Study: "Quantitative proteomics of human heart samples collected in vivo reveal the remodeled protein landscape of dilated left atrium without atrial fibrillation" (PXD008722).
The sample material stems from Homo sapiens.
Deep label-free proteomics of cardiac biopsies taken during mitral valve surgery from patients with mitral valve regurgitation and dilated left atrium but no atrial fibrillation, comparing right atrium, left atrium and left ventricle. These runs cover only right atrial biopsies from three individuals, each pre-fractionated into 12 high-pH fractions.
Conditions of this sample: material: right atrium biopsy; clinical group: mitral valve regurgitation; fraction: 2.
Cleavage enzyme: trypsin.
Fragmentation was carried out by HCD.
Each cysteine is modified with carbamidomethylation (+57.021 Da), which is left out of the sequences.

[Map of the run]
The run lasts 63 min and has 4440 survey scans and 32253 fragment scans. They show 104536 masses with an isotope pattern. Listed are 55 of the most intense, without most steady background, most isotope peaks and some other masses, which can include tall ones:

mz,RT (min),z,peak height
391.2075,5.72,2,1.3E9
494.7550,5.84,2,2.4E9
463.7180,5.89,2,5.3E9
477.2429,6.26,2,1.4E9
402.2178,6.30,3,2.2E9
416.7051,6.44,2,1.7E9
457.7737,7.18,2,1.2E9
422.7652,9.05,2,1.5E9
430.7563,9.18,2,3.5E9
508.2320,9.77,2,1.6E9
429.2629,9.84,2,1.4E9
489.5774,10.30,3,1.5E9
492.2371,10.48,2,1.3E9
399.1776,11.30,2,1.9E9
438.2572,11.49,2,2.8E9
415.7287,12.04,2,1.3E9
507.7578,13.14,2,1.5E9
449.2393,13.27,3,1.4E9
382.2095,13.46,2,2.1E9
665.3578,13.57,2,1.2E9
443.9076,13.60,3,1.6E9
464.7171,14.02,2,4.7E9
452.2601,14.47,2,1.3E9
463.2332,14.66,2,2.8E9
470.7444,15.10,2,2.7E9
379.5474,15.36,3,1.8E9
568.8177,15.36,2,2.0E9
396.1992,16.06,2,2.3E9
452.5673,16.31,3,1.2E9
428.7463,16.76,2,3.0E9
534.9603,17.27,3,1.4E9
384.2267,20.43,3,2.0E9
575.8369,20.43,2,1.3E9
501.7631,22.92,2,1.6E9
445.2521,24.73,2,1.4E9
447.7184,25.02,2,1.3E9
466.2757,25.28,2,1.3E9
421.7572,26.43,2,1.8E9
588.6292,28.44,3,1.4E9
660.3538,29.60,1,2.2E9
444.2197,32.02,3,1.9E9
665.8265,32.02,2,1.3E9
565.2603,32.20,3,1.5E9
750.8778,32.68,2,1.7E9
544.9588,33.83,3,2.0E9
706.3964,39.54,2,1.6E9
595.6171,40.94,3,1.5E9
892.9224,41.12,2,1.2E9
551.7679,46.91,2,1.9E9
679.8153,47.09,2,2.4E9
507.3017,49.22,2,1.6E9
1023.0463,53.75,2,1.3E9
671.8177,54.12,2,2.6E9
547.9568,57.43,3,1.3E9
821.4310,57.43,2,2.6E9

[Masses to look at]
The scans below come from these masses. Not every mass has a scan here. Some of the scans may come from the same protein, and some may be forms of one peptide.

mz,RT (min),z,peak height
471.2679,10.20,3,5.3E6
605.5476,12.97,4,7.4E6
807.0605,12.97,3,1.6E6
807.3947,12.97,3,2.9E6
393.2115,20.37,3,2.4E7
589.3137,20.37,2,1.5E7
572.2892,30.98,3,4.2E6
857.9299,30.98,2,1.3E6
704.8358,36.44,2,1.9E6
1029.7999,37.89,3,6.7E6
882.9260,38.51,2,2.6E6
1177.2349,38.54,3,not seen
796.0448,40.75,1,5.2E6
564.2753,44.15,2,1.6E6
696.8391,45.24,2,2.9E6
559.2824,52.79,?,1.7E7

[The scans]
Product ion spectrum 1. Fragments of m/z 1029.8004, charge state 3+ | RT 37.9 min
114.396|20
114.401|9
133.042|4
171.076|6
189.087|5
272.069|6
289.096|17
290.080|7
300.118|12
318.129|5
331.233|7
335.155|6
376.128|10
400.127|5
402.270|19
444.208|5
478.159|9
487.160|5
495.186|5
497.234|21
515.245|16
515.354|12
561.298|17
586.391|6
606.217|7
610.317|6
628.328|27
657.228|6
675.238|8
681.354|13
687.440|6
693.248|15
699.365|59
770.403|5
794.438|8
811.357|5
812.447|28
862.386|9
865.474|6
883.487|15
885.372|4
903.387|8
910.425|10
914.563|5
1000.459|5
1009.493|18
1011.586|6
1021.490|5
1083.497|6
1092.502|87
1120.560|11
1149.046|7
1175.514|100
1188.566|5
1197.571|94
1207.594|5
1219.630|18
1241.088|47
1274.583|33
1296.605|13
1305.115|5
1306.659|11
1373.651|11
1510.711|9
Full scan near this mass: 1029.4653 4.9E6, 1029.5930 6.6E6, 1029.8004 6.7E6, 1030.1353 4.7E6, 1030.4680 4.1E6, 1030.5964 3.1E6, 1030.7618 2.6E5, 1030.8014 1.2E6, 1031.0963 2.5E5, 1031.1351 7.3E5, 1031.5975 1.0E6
Peak labels: 133.042 (imm. C(cam)), 171.076 (b2-H2O), 189.087 (b2), 272.069 (int(EC-H2O)), 289.096 (int(CQ)), 290.080 (int(EC)), 300.118 (b3-H2O), 318.129 (b3), 376.128 (int(CQS)), 478.159 (b4), 561.298 (y5), 606.217 (b5), 675.238 (b6-H2O), 693.248 (b6), 862.386 (y8), 885.372 (b8-H2O), 903.387 (b8), 1083.497 (y21-H2O²⁺), 1092.502 (y21²⁺), 1149.046 (y22²⁺), 1175.514 (y11), 1188.566 (y23-H2O²⁺), 1197.571 (y23²⁺), 1241.088 (y24²⁺), 1274.583 (y12), 1296.605 (y25-NH3²⁺), 1305.115 (y25²⁺), 1373.651 (y13), 1510.711 (y14)
Possible peptides:
1. TSECQSPLPSTATSEHVVPSEGEDLGSER at M+1 (very strong, 99%)

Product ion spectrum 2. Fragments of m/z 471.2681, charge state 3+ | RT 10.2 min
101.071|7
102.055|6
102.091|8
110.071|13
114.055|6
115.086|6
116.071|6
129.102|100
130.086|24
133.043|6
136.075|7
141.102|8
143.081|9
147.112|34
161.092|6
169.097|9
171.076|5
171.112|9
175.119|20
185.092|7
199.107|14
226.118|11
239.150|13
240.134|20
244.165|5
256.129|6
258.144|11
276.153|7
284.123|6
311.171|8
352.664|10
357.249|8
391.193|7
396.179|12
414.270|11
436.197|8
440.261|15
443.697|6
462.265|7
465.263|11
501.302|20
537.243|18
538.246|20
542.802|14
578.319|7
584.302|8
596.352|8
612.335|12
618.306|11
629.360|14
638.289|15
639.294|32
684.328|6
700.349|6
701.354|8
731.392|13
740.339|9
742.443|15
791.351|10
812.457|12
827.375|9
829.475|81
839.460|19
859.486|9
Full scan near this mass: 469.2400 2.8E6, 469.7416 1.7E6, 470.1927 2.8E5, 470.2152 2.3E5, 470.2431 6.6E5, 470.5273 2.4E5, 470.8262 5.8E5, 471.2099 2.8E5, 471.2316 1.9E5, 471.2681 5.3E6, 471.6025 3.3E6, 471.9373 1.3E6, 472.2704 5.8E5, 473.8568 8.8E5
Peak labels: 101.071 (a1), 102.055 (imm. E), 129.102 (y1-H2O), 130.086 (y1-NH3), 147.112 (y1), 239.150 (b2-H2O), 240.134 (b2-NH3), 258.144 (y2-H2O), 276.153 (y2), 311.171 (b3-NH3), 465.263 (parent-H2O³⁺), 542.802 (y9²⁺), 578.319 (y10²⁺), 618.306 (y5), 731.392 (y6), 859.486 (y7)
Possible peptides:
1. QKAPQKLNVEEK (very strong, 99%)

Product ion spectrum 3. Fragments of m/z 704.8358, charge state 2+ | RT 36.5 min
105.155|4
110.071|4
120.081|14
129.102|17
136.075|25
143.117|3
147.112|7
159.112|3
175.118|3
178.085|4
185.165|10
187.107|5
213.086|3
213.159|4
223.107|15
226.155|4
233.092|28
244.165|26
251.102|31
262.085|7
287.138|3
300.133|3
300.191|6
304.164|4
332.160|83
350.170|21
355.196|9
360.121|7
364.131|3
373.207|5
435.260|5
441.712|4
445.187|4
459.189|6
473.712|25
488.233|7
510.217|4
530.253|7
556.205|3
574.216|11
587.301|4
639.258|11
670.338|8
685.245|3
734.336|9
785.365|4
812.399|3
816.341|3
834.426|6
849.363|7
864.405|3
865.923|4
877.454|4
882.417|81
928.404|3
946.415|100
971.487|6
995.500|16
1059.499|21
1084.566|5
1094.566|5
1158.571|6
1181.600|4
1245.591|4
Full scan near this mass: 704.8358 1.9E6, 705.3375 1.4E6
Peak labels: 129.102 (y1-H2O), 136.075 (imm. Y), 147.112 (y1), 159.112 (int(SV-CO)), 185.165 (int(VL-CO)), 187.107 (int(SV)), 213.086 (int(PD)), 213.159 (int(VL)), 223.107 (a2), 226.155 (y2-H2O), 233.092 (b2-H2O), 244.165 (y2), 251.102 (b2), 300.191 (int(SVL)), 332.160 (b3-H2O), 350.170 (b3), 355.196 (y3-H2O), 360.121 (int(PDM(ox))), 373.207 (y3), 441.712 (y8-CH4SO²⁺), 459.189 (int(PDM(ox)V)), 473.712 (y8²⁺), 488.233 (y4), 530.253 (y9²⁺), 574.216 (int(PDM(ox)VD)), 587.301 (y5), 670.338 (y6-CH4SO), 734.336 (y6), 785.365 (y7-CH4SO), 849.363 (y7), 882.417 (y8-CH4SO), 928.404 (y8-H2O), 946.415 (y8), 995.500 (y9-CH4SO), 1059.499 (y9), 1094.566 (y10-CH4SO), 1158.571 (y10), 1181.600 (y11-CH4SO), 1245.591 (y11)
Possible peptides:
1. YSVLPDM(ox)VDEPK (very strong, 99%)

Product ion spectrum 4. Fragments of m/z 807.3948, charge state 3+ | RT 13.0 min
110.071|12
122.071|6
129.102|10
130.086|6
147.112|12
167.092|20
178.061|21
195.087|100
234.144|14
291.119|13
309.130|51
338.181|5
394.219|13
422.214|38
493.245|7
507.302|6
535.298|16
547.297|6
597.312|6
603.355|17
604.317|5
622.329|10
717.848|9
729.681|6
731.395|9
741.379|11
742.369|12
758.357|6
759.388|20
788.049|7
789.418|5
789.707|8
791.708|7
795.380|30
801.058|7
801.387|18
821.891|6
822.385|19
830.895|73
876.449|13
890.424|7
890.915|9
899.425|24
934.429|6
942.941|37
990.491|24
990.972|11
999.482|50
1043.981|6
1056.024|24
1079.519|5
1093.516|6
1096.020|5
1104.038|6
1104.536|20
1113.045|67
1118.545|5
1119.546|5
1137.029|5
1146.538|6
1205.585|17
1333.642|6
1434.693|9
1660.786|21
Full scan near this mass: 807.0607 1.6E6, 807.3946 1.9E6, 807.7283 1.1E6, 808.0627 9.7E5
Peak labels: 110.071 (imm. H), 129.102 (y1-H2O), 130.086 (y1-NH3), 147.112 (y1), 167.092 (a2), 195.087 (b2), 234.144 (y2), 291.119 (b3-H2O), 309.130 (b3), 338.181 (int(LSH)), 394.219 (a4), 422.214 (b4), 493.245 (b9²⁺), 507.302 (a5), 535.298 (b5), 603.355 (y5), 604.317 (b6-H2O), 622.329 (b6), 717.848 (y13²⁺), 731.395 (a7), 741.379 (b7-H2O), 742.369 (y20³⁺), 759.388 (b7), 788.049 (y21³⁺), 789.418 (y7), 801.058 (parent-H2O³⁺), 801.387 (parent-NH3³⁺), 821.891 (y15-H2O²⁺), 822.385 (y15-NH3²⁺), 830.895 (y15²⁺), 876.449 (y8), 890.424 (y16-H2O²⁺), 890.915 (y16-NH3²⁺), 899.425 (y16²⁺), 934.429 (y17-NH3²⁺), 942.941 (y17²⁺), 990.491 (y9), 990.972 (y18-NH3²⁺), 999.482 (y18²⁺), 1043.981 (b19²⁺), 1056.024 (y19²⁺), 1093.516 (b20²⁺), 1104.038 (y20-H2O²⁺), 1104.536 (y20-NH3²⁺), 1113.045 (y20²⁺), 1118.545 (y10), 1119.546 (y10+i), 1137.029 (b21²⁺), 1205.585 (y11), 1333.642 (y12), 1434.693 (y13), 1660.786 (y15)
Possible peptides:
1. GHNILSHPETQSQNSADRNVSK at M+1 (very strong, 99%)

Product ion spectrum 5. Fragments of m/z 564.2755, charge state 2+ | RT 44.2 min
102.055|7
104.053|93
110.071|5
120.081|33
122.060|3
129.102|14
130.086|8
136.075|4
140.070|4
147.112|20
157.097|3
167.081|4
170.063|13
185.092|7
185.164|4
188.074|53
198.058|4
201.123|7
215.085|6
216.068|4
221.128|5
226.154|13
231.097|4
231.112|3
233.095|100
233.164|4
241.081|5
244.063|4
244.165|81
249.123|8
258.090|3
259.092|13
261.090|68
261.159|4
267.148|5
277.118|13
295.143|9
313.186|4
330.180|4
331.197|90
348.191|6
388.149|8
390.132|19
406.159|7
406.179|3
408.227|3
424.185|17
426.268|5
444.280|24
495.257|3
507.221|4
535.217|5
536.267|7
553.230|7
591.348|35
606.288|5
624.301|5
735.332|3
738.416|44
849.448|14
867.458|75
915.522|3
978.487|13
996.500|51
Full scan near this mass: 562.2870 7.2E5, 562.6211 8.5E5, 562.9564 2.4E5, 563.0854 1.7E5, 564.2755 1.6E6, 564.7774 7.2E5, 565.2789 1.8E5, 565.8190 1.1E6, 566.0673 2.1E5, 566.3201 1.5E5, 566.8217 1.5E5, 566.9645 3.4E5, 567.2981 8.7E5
Peak labels: 102.055 (imm. E), 104.053 (imm. M), 120.081 (imm. F), 129.102 (y1-H2O), 130.086 (y1-NH3), 147.112 (y1), 157.097 (int(SP-CO)), 167.081 (int(SP-H2O)), 185.092 (int(SP)), 201.123 (int(IS)), 226.154 (y2-H2O), 231.097 (int(EE-CO)), 233.095 (a2), 233.164 (int(FI-CO)), 241.081 (int(EE-H2O)), 244.165 (y2), 249.123 (int(EF-CO)), 259.092 (int(EE)), 261.090 (b2), 261.159 (int(FI)), 267.148 (int(FF-CO)), 277.118 (int(EF)), 295.143 (int(FF)), 313.186 (y3-H2O), 330.180 (int(FIS-H2O)), 331.197 (y3), 348.191 (int(FIS)), 388.149 (int(EEF-H2O)), 390.132 (b3), 406.159 (int(EEF)), 408.227 (int(FFI)), 424.185 (int(EFF)), 426.268 (y4-H2O), 444.280 (y4), 495.257 (int(FFIS)), 553.230 (int(EEFF)), 591.348 (y5), 738.416 (y6), 849.448 (y7-H2O), 867.458 (y7), 978.487 (y8-H2O), 996.500 (y8)
Possible peptides:
1. MEEFFISPK (very strong, 99%)

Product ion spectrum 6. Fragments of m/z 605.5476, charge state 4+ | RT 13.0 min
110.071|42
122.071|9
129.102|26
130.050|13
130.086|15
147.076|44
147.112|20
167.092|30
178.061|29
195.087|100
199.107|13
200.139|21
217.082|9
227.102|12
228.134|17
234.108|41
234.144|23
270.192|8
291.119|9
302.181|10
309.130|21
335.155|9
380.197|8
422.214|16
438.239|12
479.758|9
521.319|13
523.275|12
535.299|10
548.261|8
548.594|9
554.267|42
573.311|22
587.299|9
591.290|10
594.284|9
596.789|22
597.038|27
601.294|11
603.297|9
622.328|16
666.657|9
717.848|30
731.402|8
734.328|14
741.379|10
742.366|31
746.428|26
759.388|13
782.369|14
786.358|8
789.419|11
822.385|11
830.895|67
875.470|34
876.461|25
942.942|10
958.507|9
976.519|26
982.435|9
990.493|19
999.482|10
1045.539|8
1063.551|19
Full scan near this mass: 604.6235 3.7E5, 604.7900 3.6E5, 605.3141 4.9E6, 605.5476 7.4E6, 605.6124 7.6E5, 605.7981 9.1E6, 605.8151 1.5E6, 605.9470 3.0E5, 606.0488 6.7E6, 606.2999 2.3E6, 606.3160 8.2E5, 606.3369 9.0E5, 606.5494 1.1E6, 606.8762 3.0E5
Peak labels: 110.071 (imm. H), 129.102 (y1-H2O), 130.086 (y1-NH3), 147.112 (y1), 167.092 (a2), 195.087 (b2), 199.107 (int(PE-CO)), 200.139 (int(NI-CO)), 227.102 (int(PE)), 228.134 (int(NI)), 234.144 (y2), 291.119 (b3-H2O), 302.181 (y5²⁺), 309.130 (b3), 380.197 (b7²⁺), 422.214 (b4), 535.299 (b5), 554.267 (y15³⁺), 591.290 (y21⁴⁺), 594.284 (y11-H2O²⁺), 601.294 (parent-NH3⁴⁺), 603.297 (y11²⁺), 622.328 (b6), 666.657 (y18³⁺), 717.848 (y13²⁺), 741.379 (b7-H2O), 742.366 (y20³⁺), 759.388 (b7), 782.369 (y14²⁺), 789.419 (y7), 822.385 (y15-NH3²⁺), 830.895 (y15²⁺), 942.942 (y17²⁺), 990.493 (y9), 999.482 (y18²⁺)
Possible peptides:
1. GHNILSHPETQSQNSADRNVSK (very strong, 99%)
Probably co-isolated: LRGPPPQETSQ, 2+, precursor 605.31. Ions: 147.076 (y1), 234.108 (y2), 270.192 (b2), 335.155 (y3), 521.319 (b5), 746.428 (b7), 786.358 (y7), 875.470 (b8), 976.519 (b9), 1063.551 (b10)

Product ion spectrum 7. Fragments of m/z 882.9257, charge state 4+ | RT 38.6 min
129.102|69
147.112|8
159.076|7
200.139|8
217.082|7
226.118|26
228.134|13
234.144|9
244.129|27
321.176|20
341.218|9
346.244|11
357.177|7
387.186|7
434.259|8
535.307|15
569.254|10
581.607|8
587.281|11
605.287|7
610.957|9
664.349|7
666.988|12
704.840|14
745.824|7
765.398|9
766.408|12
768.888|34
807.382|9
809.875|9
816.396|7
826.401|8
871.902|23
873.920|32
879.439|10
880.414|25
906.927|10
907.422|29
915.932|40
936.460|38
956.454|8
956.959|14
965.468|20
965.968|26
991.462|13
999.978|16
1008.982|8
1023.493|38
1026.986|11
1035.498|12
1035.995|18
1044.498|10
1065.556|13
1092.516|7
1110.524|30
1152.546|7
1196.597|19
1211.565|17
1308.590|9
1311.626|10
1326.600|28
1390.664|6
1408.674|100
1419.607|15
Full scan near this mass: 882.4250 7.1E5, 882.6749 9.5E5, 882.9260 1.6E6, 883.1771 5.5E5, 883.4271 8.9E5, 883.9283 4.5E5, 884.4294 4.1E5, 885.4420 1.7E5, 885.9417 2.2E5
Peak labels: 129.102 (y1-H2O), 147.112 (y1), 159.076 (int(SA)), 200.139 (a2), 217.082 (int(ES)), 228.134 (b2), 234.144 (y2), 321.176 (y3), 341.218 (b3), 387.186 (int(EAVS)), 434.259 (y4), 535.307 (y5), 587.281 (b16³⁺), 610.957 (b17³⁺), 664.349 (y6), 765.398 (y7), 766.408 (y7+i), 807.382 (b15-NH3²⁺), 871.902 (b16-NH3²⁺), 879.439 (y8), 880.414 (b16²⁺), 906.927 (b17-H2O²⁺), 907.422 (b17-NH3²⁺), 915.932 (b17²⁺), 936.460 (y9), 956.454 (b18-H2O²⁺), 956.959 (b18-NH3²⁺), 965.468 (b18²⁺), 965.968 (b18²⁺+i), 999.978 (b19-H2O²⁺), 1008.982 (b19²⁺), 1023.493 (y10), 1035.498 (b20-H2O²⁺), 1035.995 (b20-NH3²⁺), 1044.498 (b20²⁺), 1092.516 (y11-H2O), 1110.524 (y11), 1211.565 (y12), 1308.590 (y13-H2O), 1311.626 (b12-NH3), 1326.600 (y13)
Possible peptides:
1. QVLPHSAEESHLSSQEAVSALDTSSGNTETLSSK at M+2 (very strong, 99%)

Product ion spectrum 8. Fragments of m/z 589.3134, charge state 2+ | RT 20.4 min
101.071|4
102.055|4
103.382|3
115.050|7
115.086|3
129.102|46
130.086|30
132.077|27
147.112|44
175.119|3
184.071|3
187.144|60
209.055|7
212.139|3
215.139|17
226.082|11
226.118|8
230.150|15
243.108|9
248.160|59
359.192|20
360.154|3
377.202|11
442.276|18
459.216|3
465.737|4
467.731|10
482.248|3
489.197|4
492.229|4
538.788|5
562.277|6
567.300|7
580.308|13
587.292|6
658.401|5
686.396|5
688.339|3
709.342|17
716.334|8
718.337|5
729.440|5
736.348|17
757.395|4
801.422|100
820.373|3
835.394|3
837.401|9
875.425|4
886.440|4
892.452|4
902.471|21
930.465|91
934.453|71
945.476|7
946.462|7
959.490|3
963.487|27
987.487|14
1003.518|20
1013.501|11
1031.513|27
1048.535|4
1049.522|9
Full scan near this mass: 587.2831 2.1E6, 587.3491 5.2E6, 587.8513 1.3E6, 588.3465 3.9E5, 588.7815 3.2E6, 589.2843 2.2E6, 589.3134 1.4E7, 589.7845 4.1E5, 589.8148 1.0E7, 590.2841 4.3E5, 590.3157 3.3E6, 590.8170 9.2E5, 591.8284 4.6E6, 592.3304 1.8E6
Peak labels: 102.055 (imm. E), 129.102 (y1-H2O), 130.086 (y1-NH3), 147.112 (y1), 187.144 (a2), 215.139 (b2), 230.150 (y2-H2O), 248.160 (y2), 359.192 (y3-H2O), 360.154 (int(PFD)), 377.202 (y3), 442.276 (b4), 465.737 (b8²⁺), 482.248 (y8²⁺), 489.197 (int(PFDE)), 492.229 (y4), 538.788 (y9²⁺), 580.308 (parent-H2O²⁺), 658.401 (a6), 686.396 (b6), 718.337 (y6-H2O), 736.348 (y6), 801.422 (b7), 875.425 (y7-NH3), 892.452 (y7), 902.471 (a8), 930.465 (b8), 945.476 (y8-H2O), 946.462 (y8-NH3), 963.487 (y8), 1003.518 (a9), 1013.501 (b9-H2O), 1031.513 (b9)
Possible peptides:
1. TLARPFDETK (very strong, 99%)
Probably co-isolated: NQPQFQQMR, 2+, precursor 588.78. Ions: 175.119 (y1), 243.108 (b2), 562.277 (y4), 709.342 (y5), 837.401 (y6), 934.453 (y7)

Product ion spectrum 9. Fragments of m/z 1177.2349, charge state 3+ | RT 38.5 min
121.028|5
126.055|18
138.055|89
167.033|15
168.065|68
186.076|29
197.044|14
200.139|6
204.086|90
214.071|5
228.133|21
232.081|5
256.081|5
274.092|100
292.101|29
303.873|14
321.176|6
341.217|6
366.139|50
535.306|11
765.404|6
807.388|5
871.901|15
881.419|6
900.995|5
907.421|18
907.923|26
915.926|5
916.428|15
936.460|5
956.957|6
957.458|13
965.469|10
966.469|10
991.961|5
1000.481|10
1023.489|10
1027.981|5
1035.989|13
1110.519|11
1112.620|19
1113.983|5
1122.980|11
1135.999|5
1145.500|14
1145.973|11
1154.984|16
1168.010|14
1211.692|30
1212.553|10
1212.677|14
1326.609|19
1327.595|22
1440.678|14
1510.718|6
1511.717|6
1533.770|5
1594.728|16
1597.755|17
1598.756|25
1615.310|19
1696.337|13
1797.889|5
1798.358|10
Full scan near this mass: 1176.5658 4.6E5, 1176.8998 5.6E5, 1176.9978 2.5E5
Peak labels: 200.139 (a2), 228.133 (b2), 321.176 (y3), 341.217 (b3), 535.306 (y5), 765.404 (y7), 807.388 (b15-NH3²⁺), 871.901 (b16-NH3²⁺), 907.421 (b17-NH3²⁺), 907.923 (b17-NH3²⁺+i), 915.926 (b17²⁺), 916.428 (b17²⁺+i), 936.460 (y9), 956.957 (b18-NH3²⁺), 957.458 (b18-NH3²⁺+i), 965.469 (b18²⁺), 1000.481 (b19-NH3²⁺), 1023.489 (y10), 1035.989 (b20-NH3²⁺), 1110.519 (y11), 1326.609 (y13), 1510.718 (y15), 1511.717 (y15+i), 1594.728 (b31-H2O²⁺), 1597.755 (y16), 1598.756 (y16+i)
Possible peptides:
1. QVLPHSAEESHLSSQEAVSALDTSSGNTETLSSK at M+3 (strong, 90%)

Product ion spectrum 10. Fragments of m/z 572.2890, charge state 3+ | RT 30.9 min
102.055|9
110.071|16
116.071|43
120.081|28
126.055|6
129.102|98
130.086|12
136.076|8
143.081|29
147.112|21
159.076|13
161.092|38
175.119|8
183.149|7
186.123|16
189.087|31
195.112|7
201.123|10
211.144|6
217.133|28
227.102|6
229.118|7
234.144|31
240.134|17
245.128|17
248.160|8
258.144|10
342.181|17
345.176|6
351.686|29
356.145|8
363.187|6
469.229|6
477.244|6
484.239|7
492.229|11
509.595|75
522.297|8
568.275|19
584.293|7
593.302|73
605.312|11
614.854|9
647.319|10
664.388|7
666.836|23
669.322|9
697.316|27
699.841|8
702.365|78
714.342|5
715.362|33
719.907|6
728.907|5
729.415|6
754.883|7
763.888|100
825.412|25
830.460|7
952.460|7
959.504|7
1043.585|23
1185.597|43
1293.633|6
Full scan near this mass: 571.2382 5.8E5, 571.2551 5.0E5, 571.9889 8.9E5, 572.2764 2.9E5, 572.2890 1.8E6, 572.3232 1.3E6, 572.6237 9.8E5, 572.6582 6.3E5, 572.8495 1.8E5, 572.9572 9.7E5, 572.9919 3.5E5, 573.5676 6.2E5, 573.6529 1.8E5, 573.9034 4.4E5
Peak labels: 102.055 (imm. E), 120.081 (imm. F), 129.102 (y1-H2O), 130.086 (y1-NH3), 147.112 (y1), 161.092 (a2), 183.149 (int(PL-CO)), 189.087 (b2), 195.112 (int(PP)), 211.144 (int(PL)), 217.133 (int(PF-CO)), 227.102 (int(PE)), 234.144 (y2), 245.128 (int(PF)), 258.144 (a3), 342.181 (int(PPF)), 345.176 (y3-H2O), 351.686 (y6²⁺), 356.145 (int(PEE)), 363.187 (y3), 469.229 (int(PLEE)), 477.244 (y12³⁺), 484.239 (int(PEEK)), 492.229 (y4), 509.595 (y13³⁺), 568.275 (int(PPFPE)), 584.293 (y10-H2O²⁺), 593.302 (y10²⁺), 605.312 (y5), 666.836 (y11²⁺), 697.316 (int(PPFPEE)), 702.365 (y6), 715.362 (y12²⁺), 754.883 (y13-H2O²⁺), 763.888 (y13²⁺), 830.460 (y7), 959.504 (y8), 1185.597 (y10)
Possible peptides:
1. STPPFPEEKPLEESK (very strong, 99%)

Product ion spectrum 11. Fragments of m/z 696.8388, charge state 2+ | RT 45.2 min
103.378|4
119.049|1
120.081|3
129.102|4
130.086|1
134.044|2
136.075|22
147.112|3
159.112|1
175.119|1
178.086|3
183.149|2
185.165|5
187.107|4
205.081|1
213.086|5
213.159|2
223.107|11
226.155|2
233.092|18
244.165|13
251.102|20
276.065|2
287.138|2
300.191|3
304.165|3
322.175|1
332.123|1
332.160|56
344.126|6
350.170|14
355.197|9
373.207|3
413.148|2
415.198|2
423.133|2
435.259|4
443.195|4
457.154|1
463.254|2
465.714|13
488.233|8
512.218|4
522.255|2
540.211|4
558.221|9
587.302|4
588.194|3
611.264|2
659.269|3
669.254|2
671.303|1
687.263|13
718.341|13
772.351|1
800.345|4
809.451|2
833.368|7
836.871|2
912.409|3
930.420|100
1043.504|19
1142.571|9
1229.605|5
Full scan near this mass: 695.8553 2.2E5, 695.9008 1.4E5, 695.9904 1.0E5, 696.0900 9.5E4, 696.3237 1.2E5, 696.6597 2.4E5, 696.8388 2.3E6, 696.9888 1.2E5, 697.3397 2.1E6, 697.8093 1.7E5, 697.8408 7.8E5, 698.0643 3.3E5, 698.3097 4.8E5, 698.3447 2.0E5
Relative to scan 3, the neutral mass is about 15.99 Da lighter. Shared peaks include scan 3's b2, b3, y1, y2, y3, y4 and y5. Moved by the same mass, divided by the ion's charge: that scan's y6 to 718.341, y7 to 833.368, y8 to 930.420, y8²⁺ to 465.714, y9 to 1043.504.
Peak labels: 129.102 (y1-H2O), 130.086 (y1-NH3), 136.075 (imm. Y), 147.112 (y1), 159.112 (int(SV-CO)), 185.165 (int(VL-CO)), 187.107 (int(SV)), 213.086 (int(PD)), 213.159 (int(VL)), 223.107 (a2), 226.155 (y2-H2O), 233.092 (b2-H2O), 244.165 (y2), 251.102 (b2), 300.191 (int(SVL)), 322.175 (a3), 332.160 (b3-H2O), 344.126 (int(PDM)), 350.170 (b3), 355.197 (y3-H2O), 373.207 (y3), 435.259 (a4), 443.195 (int(PDMV)), 463.254 (b4), 465.714 (y8²⁺), 488.233 (y4), 522.255 (y9²⁺), 558.221 (int(PDMVD)), 587.302 (y5), 687.263 (int(PDMVDE)), 718.341 (y6), 833.368 (y7), 912.409 (y8-H2O), 930.420 (y8), 1043.504 (y9), 1142.571 (y10), 1229.605 (y11)
Possible peptides:
1. YSVLPDMVDEPK (very strong, 99%)

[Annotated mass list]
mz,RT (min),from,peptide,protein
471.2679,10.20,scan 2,QKAPQKLNVEEK,CMYA5
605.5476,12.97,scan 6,GHNILSHPETQSQNSADRNVSK,CMYA5
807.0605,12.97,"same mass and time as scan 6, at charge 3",GHNILSHPETQSQNSADRNVSK,CMYA5
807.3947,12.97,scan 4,GHNILSHPETQSQNSADRNVSK at M+1,CMYA5
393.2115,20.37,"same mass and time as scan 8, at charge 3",TLARPFDETK,CMYA5
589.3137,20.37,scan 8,TLARPFDETK,CMYA5
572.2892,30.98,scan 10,STPPFPEEKPLEESK,CMYA5
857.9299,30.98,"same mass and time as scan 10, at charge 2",STPPFPEEKPLEESK,CMYA5
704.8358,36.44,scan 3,YSVLPDM(ox)VDEPK,CMYA5
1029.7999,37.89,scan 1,TSECQSPLPSTATSEHVVPSEGEDLGSER at M+1,CMYA5
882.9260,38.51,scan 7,QVLPHSAEESHLSSQEAVSALDTSSGNTETLSSK at M+2,CMYA5
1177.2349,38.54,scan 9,QVLPHSAEESHLSSQEAVSALDTSSGNTETLSSK at M+3,CMYA5
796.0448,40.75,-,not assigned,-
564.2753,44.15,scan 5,MEEFFISPK,CMYA5
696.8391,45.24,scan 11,YSVLPDMVDEPK,CMYA5
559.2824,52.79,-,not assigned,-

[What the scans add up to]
- Scans 1, 2, 3, 4, 5, 6, 7, 8, 9, 10 and 11: 8 peptides of Cardiomyopathy-associated protein 5 (CMYA5, Q8N3K9). These scans cover residues 762-790, 1240-1251, 1882-1890, 1945-1978, 2092-2106, 2794-2803, 3070-3081 and 3121-3142 of its 4069 residues.